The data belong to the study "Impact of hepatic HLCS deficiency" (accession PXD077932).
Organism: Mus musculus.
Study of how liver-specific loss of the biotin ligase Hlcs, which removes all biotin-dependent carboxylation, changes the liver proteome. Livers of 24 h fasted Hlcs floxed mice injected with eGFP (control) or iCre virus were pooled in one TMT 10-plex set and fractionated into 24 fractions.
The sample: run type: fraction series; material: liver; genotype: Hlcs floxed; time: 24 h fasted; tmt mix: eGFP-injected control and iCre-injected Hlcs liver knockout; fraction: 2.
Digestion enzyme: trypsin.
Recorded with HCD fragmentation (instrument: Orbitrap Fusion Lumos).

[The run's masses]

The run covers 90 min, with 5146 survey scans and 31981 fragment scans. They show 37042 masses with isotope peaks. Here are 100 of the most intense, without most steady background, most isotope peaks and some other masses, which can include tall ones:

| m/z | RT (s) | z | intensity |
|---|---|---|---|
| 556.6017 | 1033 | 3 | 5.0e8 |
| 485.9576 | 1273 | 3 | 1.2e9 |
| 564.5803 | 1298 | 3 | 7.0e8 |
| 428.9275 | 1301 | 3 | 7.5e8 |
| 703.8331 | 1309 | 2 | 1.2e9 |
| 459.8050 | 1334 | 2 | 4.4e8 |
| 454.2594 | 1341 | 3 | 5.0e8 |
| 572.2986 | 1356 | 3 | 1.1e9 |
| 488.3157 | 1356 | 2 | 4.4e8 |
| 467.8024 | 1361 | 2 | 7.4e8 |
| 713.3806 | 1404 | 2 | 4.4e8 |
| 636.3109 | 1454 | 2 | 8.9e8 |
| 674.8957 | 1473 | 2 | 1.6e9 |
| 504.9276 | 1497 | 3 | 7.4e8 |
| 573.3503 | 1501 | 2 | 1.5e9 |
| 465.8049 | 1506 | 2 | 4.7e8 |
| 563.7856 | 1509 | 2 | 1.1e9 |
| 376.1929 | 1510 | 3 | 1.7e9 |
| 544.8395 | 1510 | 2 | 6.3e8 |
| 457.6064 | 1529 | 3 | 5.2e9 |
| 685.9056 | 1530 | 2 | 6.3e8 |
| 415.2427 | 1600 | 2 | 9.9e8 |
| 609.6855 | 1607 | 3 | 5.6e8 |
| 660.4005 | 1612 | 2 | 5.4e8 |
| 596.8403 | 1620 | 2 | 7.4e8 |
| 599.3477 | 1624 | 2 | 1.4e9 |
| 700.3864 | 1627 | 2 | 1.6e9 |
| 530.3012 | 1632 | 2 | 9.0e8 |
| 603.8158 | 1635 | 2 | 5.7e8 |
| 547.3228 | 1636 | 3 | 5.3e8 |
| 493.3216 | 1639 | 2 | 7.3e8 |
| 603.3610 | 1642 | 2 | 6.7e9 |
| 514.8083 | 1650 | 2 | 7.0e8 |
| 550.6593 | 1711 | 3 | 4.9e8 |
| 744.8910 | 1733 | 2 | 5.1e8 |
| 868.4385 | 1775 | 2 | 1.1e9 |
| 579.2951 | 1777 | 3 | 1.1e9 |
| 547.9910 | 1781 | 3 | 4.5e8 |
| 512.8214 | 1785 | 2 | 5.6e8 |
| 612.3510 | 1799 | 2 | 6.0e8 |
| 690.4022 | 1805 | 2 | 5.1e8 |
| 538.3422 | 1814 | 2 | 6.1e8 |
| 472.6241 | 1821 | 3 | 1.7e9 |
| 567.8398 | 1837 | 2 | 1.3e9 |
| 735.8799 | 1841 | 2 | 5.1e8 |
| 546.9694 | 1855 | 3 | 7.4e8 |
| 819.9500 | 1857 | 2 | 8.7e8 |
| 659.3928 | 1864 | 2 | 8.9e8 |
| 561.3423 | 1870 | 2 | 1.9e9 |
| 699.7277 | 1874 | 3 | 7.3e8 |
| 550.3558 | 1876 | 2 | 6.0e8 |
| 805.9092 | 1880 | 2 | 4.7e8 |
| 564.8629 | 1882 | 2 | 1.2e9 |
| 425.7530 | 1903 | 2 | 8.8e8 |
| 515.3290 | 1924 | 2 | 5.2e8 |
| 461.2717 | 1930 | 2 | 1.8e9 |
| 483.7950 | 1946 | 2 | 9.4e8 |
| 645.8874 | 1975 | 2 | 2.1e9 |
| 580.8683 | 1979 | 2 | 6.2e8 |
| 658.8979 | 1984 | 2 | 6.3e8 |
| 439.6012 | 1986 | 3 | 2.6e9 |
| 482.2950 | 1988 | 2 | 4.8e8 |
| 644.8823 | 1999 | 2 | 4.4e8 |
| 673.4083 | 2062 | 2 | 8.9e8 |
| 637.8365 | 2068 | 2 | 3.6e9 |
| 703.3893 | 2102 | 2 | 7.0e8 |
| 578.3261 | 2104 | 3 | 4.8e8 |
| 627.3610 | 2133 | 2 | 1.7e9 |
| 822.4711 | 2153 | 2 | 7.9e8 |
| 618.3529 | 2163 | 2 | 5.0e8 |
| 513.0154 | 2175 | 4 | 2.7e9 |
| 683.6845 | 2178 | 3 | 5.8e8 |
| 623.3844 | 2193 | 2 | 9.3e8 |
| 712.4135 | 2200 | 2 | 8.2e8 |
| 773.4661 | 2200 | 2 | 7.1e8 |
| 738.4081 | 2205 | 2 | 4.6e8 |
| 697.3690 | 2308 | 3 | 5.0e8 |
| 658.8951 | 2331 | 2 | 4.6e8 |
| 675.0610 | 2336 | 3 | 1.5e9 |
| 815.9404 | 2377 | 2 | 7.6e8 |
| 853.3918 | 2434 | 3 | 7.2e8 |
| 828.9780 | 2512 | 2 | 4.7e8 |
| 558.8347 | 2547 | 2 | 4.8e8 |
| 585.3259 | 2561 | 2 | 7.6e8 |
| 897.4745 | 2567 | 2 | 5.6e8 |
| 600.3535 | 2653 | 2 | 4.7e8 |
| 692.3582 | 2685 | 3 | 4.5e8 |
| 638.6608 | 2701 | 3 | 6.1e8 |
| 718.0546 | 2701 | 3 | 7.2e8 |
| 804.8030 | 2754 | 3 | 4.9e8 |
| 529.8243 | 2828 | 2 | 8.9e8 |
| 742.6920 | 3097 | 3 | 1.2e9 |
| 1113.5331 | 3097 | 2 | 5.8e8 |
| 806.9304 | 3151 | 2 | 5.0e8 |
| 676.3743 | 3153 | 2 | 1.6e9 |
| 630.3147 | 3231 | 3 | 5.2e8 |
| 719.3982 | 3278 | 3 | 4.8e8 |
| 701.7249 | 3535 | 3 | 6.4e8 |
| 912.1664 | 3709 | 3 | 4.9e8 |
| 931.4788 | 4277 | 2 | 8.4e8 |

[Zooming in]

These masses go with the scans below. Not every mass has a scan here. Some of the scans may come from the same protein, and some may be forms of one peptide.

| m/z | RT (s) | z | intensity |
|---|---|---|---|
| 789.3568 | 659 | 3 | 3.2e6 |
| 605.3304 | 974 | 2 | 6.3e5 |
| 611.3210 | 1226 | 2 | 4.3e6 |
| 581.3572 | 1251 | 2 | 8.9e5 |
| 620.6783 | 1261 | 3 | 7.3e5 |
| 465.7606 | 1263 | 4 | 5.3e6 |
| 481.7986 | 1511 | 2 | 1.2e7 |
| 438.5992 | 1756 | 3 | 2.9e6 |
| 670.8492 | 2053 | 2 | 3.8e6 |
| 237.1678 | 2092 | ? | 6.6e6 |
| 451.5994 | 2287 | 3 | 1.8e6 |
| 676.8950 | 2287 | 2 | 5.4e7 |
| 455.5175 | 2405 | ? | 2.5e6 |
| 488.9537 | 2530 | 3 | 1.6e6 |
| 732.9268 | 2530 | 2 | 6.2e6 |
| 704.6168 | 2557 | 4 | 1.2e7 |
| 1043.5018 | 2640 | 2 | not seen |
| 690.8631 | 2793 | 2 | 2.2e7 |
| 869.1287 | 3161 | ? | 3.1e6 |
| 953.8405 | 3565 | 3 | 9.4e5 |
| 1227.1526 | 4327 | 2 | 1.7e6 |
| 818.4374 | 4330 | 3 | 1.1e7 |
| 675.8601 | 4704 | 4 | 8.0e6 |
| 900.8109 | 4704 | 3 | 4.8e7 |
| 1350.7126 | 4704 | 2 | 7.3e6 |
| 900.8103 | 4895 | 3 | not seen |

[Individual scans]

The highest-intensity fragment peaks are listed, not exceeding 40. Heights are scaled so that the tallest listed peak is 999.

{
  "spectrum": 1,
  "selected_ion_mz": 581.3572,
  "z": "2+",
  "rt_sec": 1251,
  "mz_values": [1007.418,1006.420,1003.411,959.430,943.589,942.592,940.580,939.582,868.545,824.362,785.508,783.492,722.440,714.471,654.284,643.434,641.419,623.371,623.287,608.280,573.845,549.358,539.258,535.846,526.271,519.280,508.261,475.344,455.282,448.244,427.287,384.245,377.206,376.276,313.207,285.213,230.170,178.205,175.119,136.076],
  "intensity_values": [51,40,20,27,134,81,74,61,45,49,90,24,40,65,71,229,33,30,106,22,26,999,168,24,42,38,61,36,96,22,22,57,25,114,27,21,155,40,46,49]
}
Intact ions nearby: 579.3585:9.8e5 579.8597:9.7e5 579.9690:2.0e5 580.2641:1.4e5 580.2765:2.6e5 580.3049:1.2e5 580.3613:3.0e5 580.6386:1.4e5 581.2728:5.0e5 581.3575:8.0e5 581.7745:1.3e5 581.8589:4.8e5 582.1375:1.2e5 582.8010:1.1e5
Candidates, best first:
1) (tmt)-M(ox)AAPAVK(tmt) [confident]
Source protein: Kinesin family member 13B (Kif13b, A0A286YCV9)
Peak annotations: prec-CH4SO(2+) at 549.358; y(4) at 643.434; cleaved tag at 230.170; y(1) at 376.276; b(3)-CH4SO at 455.282; y(6) at 785.508; y(5) at 714.471; b(2)-CH4SO at 384.245; b(6)-CH4SO at 722.440; b(3) at 519.280; y(2) at 475.344; b(5)-CH4SO at 623.371; b(1) at 377.206; b(2) at 448.244

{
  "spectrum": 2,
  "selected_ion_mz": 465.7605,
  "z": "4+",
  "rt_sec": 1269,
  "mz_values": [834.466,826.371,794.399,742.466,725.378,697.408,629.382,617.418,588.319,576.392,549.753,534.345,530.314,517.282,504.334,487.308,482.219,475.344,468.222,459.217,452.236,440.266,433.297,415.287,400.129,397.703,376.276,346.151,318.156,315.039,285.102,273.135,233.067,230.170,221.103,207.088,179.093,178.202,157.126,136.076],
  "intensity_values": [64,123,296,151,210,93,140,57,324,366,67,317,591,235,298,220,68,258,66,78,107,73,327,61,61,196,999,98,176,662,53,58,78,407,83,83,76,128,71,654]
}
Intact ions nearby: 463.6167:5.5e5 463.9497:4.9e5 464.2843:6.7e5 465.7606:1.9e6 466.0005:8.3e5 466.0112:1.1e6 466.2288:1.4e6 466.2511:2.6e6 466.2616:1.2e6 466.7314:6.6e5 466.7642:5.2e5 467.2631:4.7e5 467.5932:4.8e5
Candidates, best first:
1) K(tmt)GDVLHM(ox)HYTGK(tmt) [fairly confident]
Source protein: Peptidyl-prolyl cis-trans isomerase FKBP2 (Fkbp2, P45878)
Peak annotations: y(1) at 376.276; imm(Y) at 136.076; b(3) at 530.314; cleaved tag at 230.170; y(2) at 433.297; y(3) at 534.345; b(5) at 742.466; b(4) at 629.382; y(4) at 697.408; b(6)(2+) at 440.266; y(5) at 834.466; b(2) at 415.287; int. HM(ox) at 285.102

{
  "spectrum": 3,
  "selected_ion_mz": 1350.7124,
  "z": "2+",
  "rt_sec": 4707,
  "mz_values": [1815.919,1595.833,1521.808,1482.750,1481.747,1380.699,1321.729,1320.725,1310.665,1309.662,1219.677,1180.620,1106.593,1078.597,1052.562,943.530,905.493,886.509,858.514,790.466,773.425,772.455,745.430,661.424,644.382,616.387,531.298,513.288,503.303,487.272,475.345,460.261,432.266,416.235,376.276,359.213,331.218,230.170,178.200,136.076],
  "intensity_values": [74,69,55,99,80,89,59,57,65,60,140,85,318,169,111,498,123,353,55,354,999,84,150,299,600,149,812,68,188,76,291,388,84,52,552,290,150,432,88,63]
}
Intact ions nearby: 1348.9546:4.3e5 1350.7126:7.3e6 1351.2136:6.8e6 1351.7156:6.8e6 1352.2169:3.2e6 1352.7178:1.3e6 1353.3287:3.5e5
Candidates, best first:
1) (tmt)-ETAIELGYLTAEQFDEWVK(tmt) [confident]
Source protein: Fumarate hydratase, mitochondrial (Fh, P97807)
Peak annotations: b(5) at 773.425; b(3) at 531.298; b(4) at 644.382; y(1) at 376.276; b(7) at 943.530; cleaved tag at 230.170; b(2) at 460.261; y(4) at 790.466; b(6) at 886.509; b(8) at 1106.593; y(3) at 661.424; y(2) at 475.345; b(1) at 359.213; a(3) at 503.303; a(8) at 1078.597; a(1) at 331.218; a(5) at 745.430; a(4) at 616.387; b(9) at 1219.677; y(5) at 905.493; y(6) at 1052.562; y(10) isotope at 1482.750; y(9) at 1380.699; y(7) at 1180.620; y(4)-H2O at 772.455; a(2) at 432.266; y(10) at 1481.747; b(3)-H2O at 513.288; y(8) isotope at 1310.665; imm(Y) at 136.076; y(8) at 1309.662; b(10) isotope at 1321.729; b(10) at 1320.725; a(6) at 858.514

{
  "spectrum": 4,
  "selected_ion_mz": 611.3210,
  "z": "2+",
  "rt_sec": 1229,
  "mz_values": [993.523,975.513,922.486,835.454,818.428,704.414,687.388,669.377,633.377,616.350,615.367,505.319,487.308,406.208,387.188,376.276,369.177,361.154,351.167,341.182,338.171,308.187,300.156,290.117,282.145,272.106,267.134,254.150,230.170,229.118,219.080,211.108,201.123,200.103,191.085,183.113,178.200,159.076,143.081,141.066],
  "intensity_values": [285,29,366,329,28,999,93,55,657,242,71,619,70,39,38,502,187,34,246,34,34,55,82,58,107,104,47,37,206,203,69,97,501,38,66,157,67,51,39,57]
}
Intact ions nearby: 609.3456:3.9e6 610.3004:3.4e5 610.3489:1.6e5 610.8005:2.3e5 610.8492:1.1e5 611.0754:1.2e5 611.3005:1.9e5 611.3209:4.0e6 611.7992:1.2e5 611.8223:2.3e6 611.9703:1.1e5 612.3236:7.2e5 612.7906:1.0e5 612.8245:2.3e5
Candidates, best first:
1) EVASMAQEK(tmt) [confident]
Source protein: 2-oxoisovalerate dehydrogenase subunit beta, mitochondrial (Bckdhb, Q6P3A8)
Peak annotations: y(4) at 704.414; y(3) at 633.377; y(2) at 505.319; y(1) at 376.276; a(2) at 201.123; y(6) at 922.486; y(5) at 835.454; y(7) at 993.523; y(3)-NH3 at 616.350; cleaved tag at 230.170; b(2) at 229.118; b(4)-H2O at 369.177; b(3)-H2O at 282.145; int. ASM-H2O at 272.106; b(2)-H2O at 211.108; y(4)-NH3 at 687.388; b(3) at 300.156; y(3)-H2O at 615.367; y(2)-H2O at 487.308; int. SM at 219.080; int. SM-CO at 191.085; int. ASM at 290.117; int. AS-H2O at 141.066; int. AS at 159.076; b(4) at 387.188; int. AQ at 200.103; int. ASMA at 361.154; y(7)-H2O at 975.513; y(5)-NH3 at 818.428

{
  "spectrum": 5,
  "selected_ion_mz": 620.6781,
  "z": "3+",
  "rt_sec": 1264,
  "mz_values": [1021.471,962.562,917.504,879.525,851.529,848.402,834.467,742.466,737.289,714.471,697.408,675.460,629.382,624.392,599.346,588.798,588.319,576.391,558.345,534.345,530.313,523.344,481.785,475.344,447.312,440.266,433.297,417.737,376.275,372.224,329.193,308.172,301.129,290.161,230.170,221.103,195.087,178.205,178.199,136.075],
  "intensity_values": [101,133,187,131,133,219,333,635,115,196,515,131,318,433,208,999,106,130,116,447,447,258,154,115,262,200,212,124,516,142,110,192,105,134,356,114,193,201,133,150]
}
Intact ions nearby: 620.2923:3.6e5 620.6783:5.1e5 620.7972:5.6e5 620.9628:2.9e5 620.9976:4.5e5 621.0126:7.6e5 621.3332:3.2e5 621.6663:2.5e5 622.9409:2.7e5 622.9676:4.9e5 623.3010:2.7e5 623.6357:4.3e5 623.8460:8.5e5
The same neutral mass as scan 2, in a different charge state and at about the same time. A modification may sit on another residue here, which would move the fragments between the two sites. The peaks in common include scan 2's b(4), b(5), b(6)(2+), y(1), y(2), y(3), y(4) and y(5).
Candidates, best first:
1) (tmt)-KGDVLHM(ox)HYTGK(tmt) [tentative]
2) K(tmt)GDVLHM(ox)HYTGK(tmt) [tentative]
Source protein: Peptidyl-prolyl cis-trans isomerase FKBP2 (Fkbp2, P45878)
Peak annotations under the best match: b(5) at 742.466; y(1) at 376.275; y(4) at 697.408; y(3) at 534.345; b(3) at 530.313; cleaved tag at 230.170; y(5) at 834.467; b(4) at 629.382; y(2) at 433.297; prec-CH4SO(3+) at 599.346; b(6)(2+) at 440.266; a(5) at 714.471; y(6)-CH4SO at 917.504; imm(Y) at 136.075; b(7)-CH4SO at 962.562; a(6) at 851.529; b(6) at 879.525; y(5)(2+) at 417.737; int. HY at 301.129

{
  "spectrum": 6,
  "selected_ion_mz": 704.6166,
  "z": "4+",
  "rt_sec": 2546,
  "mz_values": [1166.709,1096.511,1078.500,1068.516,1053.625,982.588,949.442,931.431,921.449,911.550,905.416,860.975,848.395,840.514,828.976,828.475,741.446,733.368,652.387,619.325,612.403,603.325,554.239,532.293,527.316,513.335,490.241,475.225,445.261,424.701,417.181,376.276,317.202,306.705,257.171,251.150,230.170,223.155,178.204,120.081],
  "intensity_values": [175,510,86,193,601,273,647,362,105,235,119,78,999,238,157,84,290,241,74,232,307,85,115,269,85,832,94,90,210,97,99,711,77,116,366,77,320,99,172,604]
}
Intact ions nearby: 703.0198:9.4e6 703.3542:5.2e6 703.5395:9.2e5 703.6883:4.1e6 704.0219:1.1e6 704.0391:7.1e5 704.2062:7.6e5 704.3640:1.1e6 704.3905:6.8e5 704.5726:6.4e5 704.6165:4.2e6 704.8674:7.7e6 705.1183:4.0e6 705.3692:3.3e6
Candidates, best first:
1) (tmt)-SQSSNDTFPTAM(ox)HIAAAVEVHK(tmt) [confident]
Source protein: Fumarate hydratase, mitochondrial (Fh, P97807)
Peak annotations: b(6) at 848.395; y(2) at 513.335; y(1) at 376.276; b(7) at 949.442; imm(F) at 120.081; y(8) at 1053.625; b(8) at 1096.511; y(2)(2+) at 257.171; b(7)-H2O at 931.431; cleaved tag at 230.170; y(3) at 612.403; y(4) at 741.446; y(7) at 982.588; b(3) at 532.293; b(5) at 733.368; y(5) at 840.514; y(6) at 911.550; b(4) at 619.325; b(2) at 445.261; a(8) at 1068.516; y(9) at 1166.709; y(3)(2+) at 306.705; int. PTAM(ox)H at 554.239; a(7) at 921.449; int. HI-CO at 223.155; int. PTAM(ox) at 417.181; b(8)-H2O at 1078.500; y(8)(2+) at 527.316; b(1) at 317.202; int. HI at 251.150; y(10)(2+) at 652.387

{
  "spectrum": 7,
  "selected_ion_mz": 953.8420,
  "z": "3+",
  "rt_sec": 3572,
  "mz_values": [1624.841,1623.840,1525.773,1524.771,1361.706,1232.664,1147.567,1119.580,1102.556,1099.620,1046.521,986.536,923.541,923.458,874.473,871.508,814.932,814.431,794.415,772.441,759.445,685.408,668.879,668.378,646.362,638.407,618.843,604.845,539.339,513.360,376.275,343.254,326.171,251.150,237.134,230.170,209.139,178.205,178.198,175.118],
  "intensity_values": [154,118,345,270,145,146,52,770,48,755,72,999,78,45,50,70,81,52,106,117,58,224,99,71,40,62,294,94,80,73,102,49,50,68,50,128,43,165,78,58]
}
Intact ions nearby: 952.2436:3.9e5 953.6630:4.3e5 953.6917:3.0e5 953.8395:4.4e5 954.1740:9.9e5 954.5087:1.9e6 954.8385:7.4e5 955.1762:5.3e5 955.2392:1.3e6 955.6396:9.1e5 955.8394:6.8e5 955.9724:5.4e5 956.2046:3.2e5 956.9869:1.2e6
Candidates, best first:
1) (tmt)-LGLGDSVDLHVYEIPVEYQTVQR [confident]
Source protein: Pyroglutamyl-peptidase 1 (Pgpep1, Q9ESW8)
Peak annotations: b(8) at 986.536; y(9) at 1119.580; b(9) at 1099.620; y(12) isotope at 1525.773; b(10)(2+) at 618.843; y(12) at 1524.771; b(5) at 685.408; y(13) isotope at 1624.841; y(10) at 1232.664; y(11) at 1361.706; cleaved tag at 230.170; y(13) at 1623.840; b(6) at 772.441; y(6) at 794.415; b(11)(2+) isotope at 668.879; b(13)(2+) isotope at 814.932; b(3) at 513.360; b(11)(2+) at 668.378; b(7) at 871.508; int. LH at 251.150; y(1) at 175.118; b(13)(2+) at 814.431; int. HV at 237.134; int. PVE at 326.171; b(1) at 343.254; y(9)-NH3 at 1102.556; y(7) at 923.458; int. HV-CO at 209.139

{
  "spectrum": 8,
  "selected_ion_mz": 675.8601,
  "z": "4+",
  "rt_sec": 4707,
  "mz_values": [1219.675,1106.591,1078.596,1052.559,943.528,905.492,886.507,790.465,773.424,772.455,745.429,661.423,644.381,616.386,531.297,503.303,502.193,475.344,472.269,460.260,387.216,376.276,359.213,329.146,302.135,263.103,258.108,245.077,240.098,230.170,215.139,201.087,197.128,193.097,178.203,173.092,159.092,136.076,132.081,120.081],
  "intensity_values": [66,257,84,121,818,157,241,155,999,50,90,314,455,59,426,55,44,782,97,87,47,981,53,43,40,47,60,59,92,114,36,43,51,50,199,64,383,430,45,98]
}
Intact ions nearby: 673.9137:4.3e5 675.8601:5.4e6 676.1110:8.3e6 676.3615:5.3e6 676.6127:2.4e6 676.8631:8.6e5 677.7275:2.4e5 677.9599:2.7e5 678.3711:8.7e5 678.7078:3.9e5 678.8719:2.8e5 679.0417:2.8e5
The same neutral mass as scan 3, at another charge and at about the same time. Recurring here: scan 3's b(8), b(9), y(1), y(2), y(3), y(4), y(5) and y(6).
Candidates, best first:
1) (tmt)-ETAIELGYLTAEQFDEWVK(tmt) [confident]
Source protein: Fumarate hydratase, mitochondrial (Fh, P97807)
Peak annotations: b(5) at 773.424; y(1) at 376.276; b(7) at 943.528; y(2) at 475.344; b(4) at 644.381; imm(Y) at 136.076; b(3) at 531.297; imm(W) at 159.092; y(3) at 661.423; b(8) at 1106.591; b(6) at 886.507; y(5) at 905.492; y(4) at 790.465; y(6) at 1052.559; cleaved tag at 230.170; imm(F) at 120.081; int. EQ-H2O at 240.098; a(5) at 745.429; b(2) at 460.260; a(8) at 1078.596; b(9) at 1219.675; int. TA at 173.092; int. EQ at 258.108; a(4) at 616.386; int. DE at 245.077; a(3) at 503.303; b(1) at 359.213; int. LT-H2O at 197.128; y(4)-H2O at 772.455; int. FD at 263.103; int. AE at 201.087; int. AEQ at 329.146; int. TAE at 302.135; int. LT at 215.139

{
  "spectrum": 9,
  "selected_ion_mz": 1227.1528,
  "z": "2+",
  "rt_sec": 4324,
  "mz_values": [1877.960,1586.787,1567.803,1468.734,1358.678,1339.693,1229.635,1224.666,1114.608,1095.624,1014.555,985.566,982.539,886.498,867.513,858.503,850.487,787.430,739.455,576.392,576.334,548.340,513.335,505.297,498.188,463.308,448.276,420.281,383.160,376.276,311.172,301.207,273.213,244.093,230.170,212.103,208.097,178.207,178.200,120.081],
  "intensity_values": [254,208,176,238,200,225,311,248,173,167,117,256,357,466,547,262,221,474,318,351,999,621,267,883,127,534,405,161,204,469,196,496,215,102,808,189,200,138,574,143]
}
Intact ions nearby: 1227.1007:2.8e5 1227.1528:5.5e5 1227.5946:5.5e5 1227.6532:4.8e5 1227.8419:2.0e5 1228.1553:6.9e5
Candidates, best first:
1) (tmt)-AFGAPNVVEDEIDQYLSK(tmt) [confident]
Source protein: Nuclear protein localization protein 4 homolog (Nploc4, P60670)
Peak annotations: b(4) at 576.334; b(3) at 505.297; cleaved tag at 230.170; a(4) at 548.340; y(5) at 867.513; y(2) at 463.308; b(1) at 301.207; b(6) at 787.430; y(1) at 376.276; b(7) at 886.498; b(2) at 448.276; y(6) at 982.539; y(3) at 576.392; y(4) at 739.455; b(10) at 1229.635; a(7) at 858.503; b(8) at 985.566; y(14) at 1877.960; y(8) at 1224.666; y(10) at 1468.734; y(9) at 1339.693; y(5)-NH3 at 850.487; a(1) at 273.213; b(13) at 1586.787; b(11) at 1358.678; int. PNV at 311.172; int. PN at 212.103; y(11) at 1567.803; b(9) at 1114.608; y(7) at 1095.624; a(2) at 420.281; imm(F) at 120.081; int. DQ at 244.093

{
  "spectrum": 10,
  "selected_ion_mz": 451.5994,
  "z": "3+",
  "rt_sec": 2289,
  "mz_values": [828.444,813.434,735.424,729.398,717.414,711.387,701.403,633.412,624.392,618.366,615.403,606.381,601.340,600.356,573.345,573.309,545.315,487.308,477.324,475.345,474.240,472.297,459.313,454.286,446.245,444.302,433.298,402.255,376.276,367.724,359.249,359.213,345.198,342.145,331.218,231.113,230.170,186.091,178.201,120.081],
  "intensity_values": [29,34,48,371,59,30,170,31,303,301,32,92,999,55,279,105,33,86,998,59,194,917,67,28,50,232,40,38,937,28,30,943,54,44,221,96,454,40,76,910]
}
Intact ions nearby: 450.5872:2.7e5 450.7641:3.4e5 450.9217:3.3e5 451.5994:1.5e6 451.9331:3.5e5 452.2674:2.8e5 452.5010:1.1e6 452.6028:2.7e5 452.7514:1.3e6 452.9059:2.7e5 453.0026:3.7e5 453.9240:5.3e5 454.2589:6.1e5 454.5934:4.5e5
Candidates, best first:
1) (tmt)-ELEQFTK(tmt) [confident]
Source protein: NADH dehydrogenase [ubiquinone] 1 beta subcomplex subunit 10 (Ndufb10, Q9DCS9)
Peak annotations: b(3) at 601.340; y(2) at 477.324; b(1) at 359.213; y(1) at 376.276; b(2) at 472.297; imm(F) at 120.081; cleaved tag at 230.170; b(4) at 729.398; y(3) at 624.392; a(3) at 573.345; a(2) at 444.302; a(1) at 331.218; a(4) at 701.403; y(3)-H2O at 606.381; y(2)-H2O at 459.313; y(4)-NH3 at 735.424; b(4)-H2O at 711.387; y(1)-NH3 at 359.249; b(2)-H2O at 454.286; y(4)-H2O(2+) at 367.724

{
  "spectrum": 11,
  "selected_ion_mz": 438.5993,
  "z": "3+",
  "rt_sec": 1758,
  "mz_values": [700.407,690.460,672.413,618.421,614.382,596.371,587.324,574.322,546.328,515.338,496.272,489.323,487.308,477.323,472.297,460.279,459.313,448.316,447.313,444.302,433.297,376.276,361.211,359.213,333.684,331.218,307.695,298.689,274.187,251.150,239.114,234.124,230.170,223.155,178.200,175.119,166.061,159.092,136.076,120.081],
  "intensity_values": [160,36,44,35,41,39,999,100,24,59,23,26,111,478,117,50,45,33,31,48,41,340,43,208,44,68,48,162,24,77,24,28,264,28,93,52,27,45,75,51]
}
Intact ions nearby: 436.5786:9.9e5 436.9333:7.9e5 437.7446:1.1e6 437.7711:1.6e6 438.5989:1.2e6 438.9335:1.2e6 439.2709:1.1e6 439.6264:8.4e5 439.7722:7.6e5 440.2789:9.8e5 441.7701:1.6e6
Candidates, best first:
1) (tmt)-EIDLHTK(tmt) [confident]
Source protein: Kinesin family member 13B (Kif13b, A0A286YCV9)
Peak annotations: b(3) at 587.324; y(2) at 477.323; y(1) at 376.276; cleaved tag at 230.170; b(1) at 359.213; y(3)-H2O(2+) at 298.689; b(4) at 700.407; b(2) at 472.297; int. LH at 251.150; a(1) at 331.218; y(3)(2+) at 307.695; a(2) at 444.302; y(2)-H2O at 459.313; a(4) at 672.413; y(3) at 614.382; y(3)-H2O at 596.371; int. LH-CO at 223.155; int. HT at 239.114

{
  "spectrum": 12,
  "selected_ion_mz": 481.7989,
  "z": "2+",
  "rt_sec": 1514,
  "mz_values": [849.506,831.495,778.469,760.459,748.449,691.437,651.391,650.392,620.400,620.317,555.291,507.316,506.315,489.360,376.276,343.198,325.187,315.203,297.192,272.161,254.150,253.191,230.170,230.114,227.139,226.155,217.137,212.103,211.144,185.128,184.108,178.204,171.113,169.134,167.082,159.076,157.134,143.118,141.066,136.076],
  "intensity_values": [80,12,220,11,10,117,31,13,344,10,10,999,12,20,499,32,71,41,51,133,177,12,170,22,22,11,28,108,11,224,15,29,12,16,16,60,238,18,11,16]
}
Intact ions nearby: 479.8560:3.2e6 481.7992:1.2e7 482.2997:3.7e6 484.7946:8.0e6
Candidates, best first:
1) IASAIMK(tmt) [confident]
Source protein: Fumarate hydratase, mitochondrial (Fh, P97807)
Peak annotations: y(2) at 507.316; y(1) at 376.276; y(3) at 620.400; a(2) at 157.134; b(2) at 185.128; y(5) at 778.469; b(3)-H2O at 254.150; cleaved tag at 230.170; b(3) at 272.161; y(4) at 691.437; int. ASA-H2O at 212.103; y(6) at 849.506; b(4)-H2O at 325.187; int. AS at 159.076; a(4) at 315.203; b(4) at 343.198; int. ASA at 230.114; y(6)-H2O at 831.495; int. AS-H2O at 141.066; y(5)-H2O at 760.459

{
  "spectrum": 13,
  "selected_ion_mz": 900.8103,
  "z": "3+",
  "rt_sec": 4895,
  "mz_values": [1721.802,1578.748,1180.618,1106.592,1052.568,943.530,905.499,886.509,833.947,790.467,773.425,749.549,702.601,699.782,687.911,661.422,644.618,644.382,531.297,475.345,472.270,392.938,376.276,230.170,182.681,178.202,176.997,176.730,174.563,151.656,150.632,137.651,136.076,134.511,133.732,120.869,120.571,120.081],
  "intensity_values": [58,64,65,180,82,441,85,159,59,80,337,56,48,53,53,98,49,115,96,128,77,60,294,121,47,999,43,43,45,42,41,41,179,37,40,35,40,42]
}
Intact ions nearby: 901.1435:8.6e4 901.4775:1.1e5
The same neutral mass as scan 3, at another charge, but 3 min later. Shared peaks include scan 3's b(8), y(1), y(2), y(3), y(4), y(5), y(6) and y(7).
Candidates, best first:
1) (tmt)-ETAIELGYLTAEQFDEWVK(tmt) [confident]
Source protein: Fumarate hydratase, mitochondrial (Fh, P97807)
Peak annotations: b(7) at 943.530; b(5) at 773.425; y(1) at 376.276; b(8) at 1106.592; imm(Y) at 136.076; b(6) at 886.509; y(2) at 475.345; cleaved tag at 230.170; b(4) at 644.382; y(3) at 661.422; b(3) at 531.297; y(5) at 905.499; y(6) at 1052.568; y(4) at 790.467; y(7) at 1180.618; imm(F) at 120.081

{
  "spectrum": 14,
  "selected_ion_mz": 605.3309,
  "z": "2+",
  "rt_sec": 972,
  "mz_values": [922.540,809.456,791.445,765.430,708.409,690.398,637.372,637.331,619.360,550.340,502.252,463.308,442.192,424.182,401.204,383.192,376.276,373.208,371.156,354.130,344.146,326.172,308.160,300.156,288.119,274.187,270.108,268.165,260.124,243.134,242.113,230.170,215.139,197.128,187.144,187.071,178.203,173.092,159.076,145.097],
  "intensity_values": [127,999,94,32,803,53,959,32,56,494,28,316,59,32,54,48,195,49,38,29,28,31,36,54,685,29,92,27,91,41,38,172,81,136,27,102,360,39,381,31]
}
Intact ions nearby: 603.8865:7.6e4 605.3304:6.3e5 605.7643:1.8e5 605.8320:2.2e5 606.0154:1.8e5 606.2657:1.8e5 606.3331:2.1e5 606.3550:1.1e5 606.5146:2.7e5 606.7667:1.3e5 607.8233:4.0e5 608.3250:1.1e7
Candidates, best first:
1) TGEITASSSK(tmt) [confident]
Source protein: Nuclear protein localization protein 4 homolog (Nploc4, P60670)
Peak annotations: y(6) at 809.456; y(4) at 637.372; y(5) at 708.409; b(3) at 288.119; y(3) at 550.340; b(2) at 159.076; y(2) at 463.308; y(1) at 376.276; cleaved tag at 230.170; int. IT-H2O at 197.128; y(7) at 922.540; int. GE at 187.071; y(6)-H2O at 791.445; b(3)-H2O at 270.108; a(3) at 260.124; int. IT at 215.139; y(4)-H2O at 619.360; b(4) at 401.204; int. GEI at 300.156; y(5)-H2O at 690.398; a(4) at 373.208; b(4)-H2O at 383.192; int. EI at 243.134; int. TA at 173.092; int. TA-CO at 145.097; b(5) at 502.252; int. IT-CO at 187.144

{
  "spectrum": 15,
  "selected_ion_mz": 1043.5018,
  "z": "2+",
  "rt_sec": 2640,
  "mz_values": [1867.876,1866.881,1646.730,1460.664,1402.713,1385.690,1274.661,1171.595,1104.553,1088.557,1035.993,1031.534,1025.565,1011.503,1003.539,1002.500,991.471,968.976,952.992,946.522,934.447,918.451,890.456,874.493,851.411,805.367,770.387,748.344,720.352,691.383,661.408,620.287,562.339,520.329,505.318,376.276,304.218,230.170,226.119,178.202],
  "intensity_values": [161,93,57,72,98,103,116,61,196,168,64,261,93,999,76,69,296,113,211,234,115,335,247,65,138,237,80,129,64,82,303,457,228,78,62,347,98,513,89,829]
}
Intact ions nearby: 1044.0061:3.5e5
Candidates, best first:
1) (tmt)-GW(diox)DQGLLGM(ox)C(cam)EGEK(tmt) [fairly confident]
Source protein: Peptidyl-prolyl cis-trans isomerase FKBP2 (Fkbp2, P45878)
Peak annotations: prec-CH4SO(2+) at 1011.503; cleaved tag at 230.170; b(3) at 620.287; y(1) at 376.276; b(6) at 918.451; y(7)-CH4SO at 991.471; b(7) at 1031.534; a(6) at 890.456; b(5) at 805.367; y(3) at 562.339; y(8)-CH4SO at 1104.553; b(8) at 1088.557; y(5) at 851.411; b(4) at 748.344; y(10)-CH4SO at 1274.661; y(6)-CH4SO at 934.447; y(11)-CH4SO at 1402.713; y(4) at 691.383; a(7) at 1003.539; b(11)-CH4SO at 1460.664; a(4) at 720.352; y(2) at 505.318; b(9)-CH4SO at 1171.595; b(13)-CH4SO at 1646.730

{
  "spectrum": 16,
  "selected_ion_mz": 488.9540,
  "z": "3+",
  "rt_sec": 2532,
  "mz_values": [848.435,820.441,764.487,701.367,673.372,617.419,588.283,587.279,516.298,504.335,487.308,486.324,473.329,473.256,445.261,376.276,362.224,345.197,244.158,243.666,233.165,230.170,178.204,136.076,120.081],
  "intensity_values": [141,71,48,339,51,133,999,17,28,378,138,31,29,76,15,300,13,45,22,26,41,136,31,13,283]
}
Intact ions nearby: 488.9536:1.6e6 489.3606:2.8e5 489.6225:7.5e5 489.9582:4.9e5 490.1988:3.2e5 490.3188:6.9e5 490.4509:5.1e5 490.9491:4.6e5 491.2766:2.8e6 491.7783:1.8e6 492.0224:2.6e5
Candidates, best first:
1) (tmt)-DQDIFIQK(tmt) [confident]
Source protein: Biliverdin reductase A (Blvra, Q9CY64)
Peak annotations: b(3) at 588.283; y(2) at 504.335; b(4) at 701.367; y(1) at 376.276; imm(F) at 120.081; b(5) at 848.435; y(2)-NH3 at 487.308; cleaved tag at 230.170; y(3) at 617.419; b(2) at 473.256; a(5) at 820.441; a(4) at 673.372; y(4) at 764.487; b(1) at 345.197; y(2)-H2O at 486.324; y(2)-NH3(2+) at 244.158; a(2) at 445.261

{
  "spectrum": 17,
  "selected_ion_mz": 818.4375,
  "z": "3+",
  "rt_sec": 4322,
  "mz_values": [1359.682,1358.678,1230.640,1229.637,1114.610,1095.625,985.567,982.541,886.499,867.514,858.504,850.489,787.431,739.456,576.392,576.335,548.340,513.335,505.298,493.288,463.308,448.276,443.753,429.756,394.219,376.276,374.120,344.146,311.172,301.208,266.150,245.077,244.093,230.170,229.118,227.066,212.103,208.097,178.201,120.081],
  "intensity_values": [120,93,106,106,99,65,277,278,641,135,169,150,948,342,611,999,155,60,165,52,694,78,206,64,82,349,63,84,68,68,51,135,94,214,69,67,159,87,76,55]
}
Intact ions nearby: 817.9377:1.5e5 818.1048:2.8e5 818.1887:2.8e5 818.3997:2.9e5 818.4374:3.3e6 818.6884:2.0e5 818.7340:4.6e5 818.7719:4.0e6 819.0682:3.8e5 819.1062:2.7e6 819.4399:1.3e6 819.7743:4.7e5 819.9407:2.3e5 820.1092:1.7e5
Same neutral mass as scan 9, at another charge and at about the same time. The peaks in common include scan 9's b(11), y(1), y(2), y(3), y(4), y(5), y(6) and y(7).
Candidates, best first:
1) (tmt)-AFGAPNVVEDEIDQYLSK(tmt) [confident]
Source protein: Nuclear protein localization protein 4 homolog (Nploc4, P60670)
Peak annotations: b(4) at 576.335; b(6) at 787.431; y(2) at 463.308; b(7) at 886.499; y(3) at 576.392; y(1) at 376.276; y(4) at 739.456; y(6) at 982.541; b(8) at 985.567; cleaved tag at 230.170; a(7) at 858.504; b(3) at 505.298; int. PN at 212.103; a(4) at 548.340; y(5)-NH3 at 850.489; int. ED at 245.077; y(5) at 867.514; b(11) isotope at 1359.682; b(10) isotope at 1230.640; b(10) at 1229.637; b(9) at 1114.610; int. DQ at 244.093; b(11) at 1358.678; int. VED at 344.146; b(2) at 448.276; int. VE at 229.118; int. PNV at 311.172; b(1) at 301.208; int. ED-H2O at 227.066; y(7) at 1095.625; int. EDE at 374.120; imm(F) at 120.081

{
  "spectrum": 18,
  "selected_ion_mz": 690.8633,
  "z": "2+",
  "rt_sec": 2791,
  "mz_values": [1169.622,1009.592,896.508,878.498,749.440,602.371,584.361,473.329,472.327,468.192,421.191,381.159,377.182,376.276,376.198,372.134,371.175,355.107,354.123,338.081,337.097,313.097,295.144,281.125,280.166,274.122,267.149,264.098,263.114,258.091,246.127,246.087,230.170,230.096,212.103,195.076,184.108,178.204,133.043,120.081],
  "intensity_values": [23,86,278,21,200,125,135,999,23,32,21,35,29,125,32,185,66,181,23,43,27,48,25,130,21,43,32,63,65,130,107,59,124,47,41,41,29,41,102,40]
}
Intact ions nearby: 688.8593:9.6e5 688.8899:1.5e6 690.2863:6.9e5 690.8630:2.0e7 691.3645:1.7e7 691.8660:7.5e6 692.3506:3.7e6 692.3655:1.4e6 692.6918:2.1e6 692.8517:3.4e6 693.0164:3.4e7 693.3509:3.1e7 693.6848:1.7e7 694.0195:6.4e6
Candidates, best first:
1) NPC(cam)IFFEPK(tmt) [confident]
Source protein: 2-oxoisovalerate dehydrogenase subunit beta, mitochondrial (Bckdhb, Q6P3A8)
Peak annotations: y(2) at 473.329; y(5) at 896.508; y(4) at 749.440; b(3) at 372.134; b(3)-NH3 at 355.107; y(3)-H2O at 584.361; int. PC(cam) at 258.091; y(1) at 376.276; y(3) at 602.371; cleaved tag at 230.170; int. C(cam)I-CO at 246.127; imm(C(cam)) at 133.043; y(6) at 1009.592; int. PC(cam)I at 371.175; int. PC(cam)-CO at 230.096; int. C(cam)I at 274.122; b(2)-NH3 at 195.076; b(2) at 212.103; imm(F) at 120.081; b(4)-NH3 at 468.192; int. FF-CO at 267.149; a(2) at 184.108; int. FF at 295.144; b(3)-H2O at 354.123; y(7) at 1169.622; y(5)-H2O at 878.498; int. C(cam)IF at 421.191

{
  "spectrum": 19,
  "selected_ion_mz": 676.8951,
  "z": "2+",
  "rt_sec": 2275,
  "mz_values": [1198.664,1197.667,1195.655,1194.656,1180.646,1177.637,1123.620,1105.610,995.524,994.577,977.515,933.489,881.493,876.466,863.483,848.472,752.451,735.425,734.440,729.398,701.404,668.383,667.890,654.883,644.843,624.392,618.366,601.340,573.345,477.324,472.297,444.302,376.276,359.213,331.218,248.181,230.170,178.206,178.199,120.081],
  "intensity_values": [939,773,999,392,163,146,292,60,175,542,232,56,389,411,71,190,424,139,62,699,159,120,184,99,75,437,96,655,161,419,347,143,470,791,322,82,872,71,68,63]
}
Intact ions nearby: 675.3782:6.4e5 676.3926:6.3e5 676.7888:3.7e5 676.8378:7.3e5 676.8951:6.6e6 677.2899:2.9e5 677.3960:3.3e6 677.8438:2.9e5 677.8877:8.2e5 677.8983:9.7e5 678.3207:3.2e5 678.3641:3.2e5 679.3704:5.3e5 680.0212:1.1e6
The same neutral mass as scan 10, at another charge and at about the same time. Recurring here: that scan's b(1), b(2), b(3), b(4), y(1), y(2) and y(3).
Candidates, best first:
1) (tmt)-ELEQFTK(tmt) [confident]
Source protein: NADH dehydrogenase [ubiquinone] 1 beta subcomplex subunit 10 (Ndufb10, Q9DCS9)
Peak annotations: cleaved tag at 230.170; b(1) at 359.213; b(4) at 729.398; b(3) at 601.340; y(6) at 994.577; y(1) at 376.276; y(3) at 624.392; y(4) at 752.451; y(2) at 477.324; b(5) at 876.466; y(5) at 881.493; b(2) at 472.297; a(1) at 331.218; b(6) at 977.515; a(5) at 848.472; prec-H2O(2+) at 667.890; a(3) at 573.345; a(4) at 701.404; a(2) at 444.302; y(4)-NH3 at 735.425; prec-NH3(2+) at 668.383; y(5)-H2O at 863.483; imm(F) at 120.081; y(4)-H2O at 734.440

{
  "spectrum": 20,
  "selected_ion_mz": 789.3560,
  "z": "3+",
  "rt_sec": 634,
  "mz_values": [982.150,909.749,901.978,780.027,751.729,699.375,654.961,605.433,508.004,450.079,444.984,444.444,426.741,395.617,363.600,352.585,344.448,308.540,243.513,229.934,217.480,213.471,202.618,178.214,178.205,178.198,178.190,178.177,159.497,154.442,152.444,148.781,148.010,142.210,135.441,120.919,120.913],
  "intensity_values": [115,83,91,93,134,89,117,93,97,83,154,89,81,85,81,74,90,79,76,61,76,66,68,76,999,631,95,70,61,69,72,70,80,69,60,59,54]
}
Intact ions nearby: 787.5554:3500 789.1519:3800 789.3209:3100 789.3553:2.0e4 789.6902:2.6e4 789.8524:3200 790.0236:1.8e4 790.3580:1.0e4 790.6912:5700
Candidates, best first: unassigned

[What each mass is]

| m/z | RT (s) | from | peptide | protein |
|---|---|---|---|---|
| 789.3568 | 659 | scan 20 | unknown | - |
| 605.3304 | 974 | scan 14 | TGEITASSSK(tmt) | Nploc4 |
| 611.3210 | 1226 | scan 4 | EVASMAQEK(tmt) | Bckdhb |
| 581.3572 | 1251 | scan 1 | (tmt)-M(ox)AAPAVK(tmt) | Kif13b |
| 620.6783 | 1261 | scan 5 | (tmt)-KGDVLHM(ox)HYTGK(tmt) (site uncertain) | Fkbp2 |
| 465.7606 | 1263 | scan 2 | K(tmt)GDVLHM(ox)HYTGK(tmt) | Fkbp2 |
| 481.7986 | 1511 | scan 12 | IASAIMK(tmt) | Fh |
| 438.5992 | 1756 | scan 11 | (tmt)-EIDLHTK(tmt) | Kif13b |
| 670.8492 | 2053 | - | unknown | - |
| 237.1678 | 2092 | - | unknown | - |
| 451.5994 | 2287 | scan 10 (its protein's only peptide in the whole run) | (tmt)-ELEQFTK(tmt) | Ndufb10 (rests on one peptide) |
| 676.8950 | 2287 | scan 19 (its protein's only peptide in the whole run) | (tmt)-ELEQFTK(tmt) | Ndufb10 (rests on one peptide) |
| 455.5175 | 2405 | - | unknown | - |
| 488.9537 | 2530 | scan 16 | (tmt)-DQDIFIQK(tmt) | Blvra |
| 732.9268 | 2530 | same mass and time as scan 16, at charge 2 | (tmt)-DQDIFIQK(tmt) | Blvra |
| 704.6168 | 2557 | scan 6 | (tmt)-SQSSNDTFPTAM(ox)HIAAAVEVHK(tmt) | Fh |
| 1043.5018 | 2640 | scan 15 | (tmt)-GW(diox)DQGLLGM(ox)C(cam)EGEK(tmt) | Fkbp2 |
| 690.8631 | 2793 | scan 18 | NPC(cam)IFFEPK(tmt) | Bckdhb |
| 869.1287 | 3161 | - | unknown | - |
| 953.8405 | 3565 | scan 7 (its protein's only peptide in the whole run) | (tmt)-LGLGDSVDLHVYEIPVEYQTVQR | Pgpep1 (rests on one peptide) |
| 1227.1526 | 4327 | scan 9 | (tmt)-AFGAPNVVEDEIDQYLSK(tmt) | Nploc4 |
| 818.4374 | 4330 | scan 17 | (tmt)-AFGAPNVVEDEIDQYLSK(tmt) | Nploc4 |
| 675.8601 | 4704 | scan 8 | (tmt)-ETAIELGYLTAEQFDEWVK(tmt) | Fh |
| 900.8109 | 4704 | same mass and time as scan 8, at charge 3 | (tmt)-ETAIELGYLTAEQFDEWVK(tmt) | Fh |
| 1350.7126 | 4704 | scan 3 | (tmt)-ETAIELGYLTAEQFDEWVK(tmt) | Fh |
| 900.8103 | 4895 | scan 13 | (tmt)-ETAIELGYLTAEQFDEWVK(tmt) | Fh |

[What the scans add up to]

- Scans 1 and 11: 2 peptides of Kinesin family member 13B (Kif13b, A0A286YCV9). These scans cover residues 19-25 and 1525-1531 of its 1847 residues.
- Scans 2, 5 and 15: 2 peptides of Peptidyl-prolyl cis-trans isomerase FKBP2 (Fkbp2, P45878). These scans cover residues 46-57 and 86-99 of its 140 residues.
- Scans 3, 6, 8, 12 and 13: 3 peptides of Fumarate hydratase, mitochondrial (Fh, P97807). These scans cover residues 113-119, 181-202 and 481-499 of its 507 residues.
- Scans 4 and 18: 2 peptides of 2-oxoisovalerate dehydrogenase subunit beta, mitochondrial (Bckdhb, Q6P3A8). These scans cover residues 231-239 and 284-292 of its 390 residues.
- Scans 9, 14 and 17: 2 peptides of Nuclear protein localization protein 4 homolog (Nploc4, P60670). These scans cover residues 53-62 and 99-116 of its 608 residues.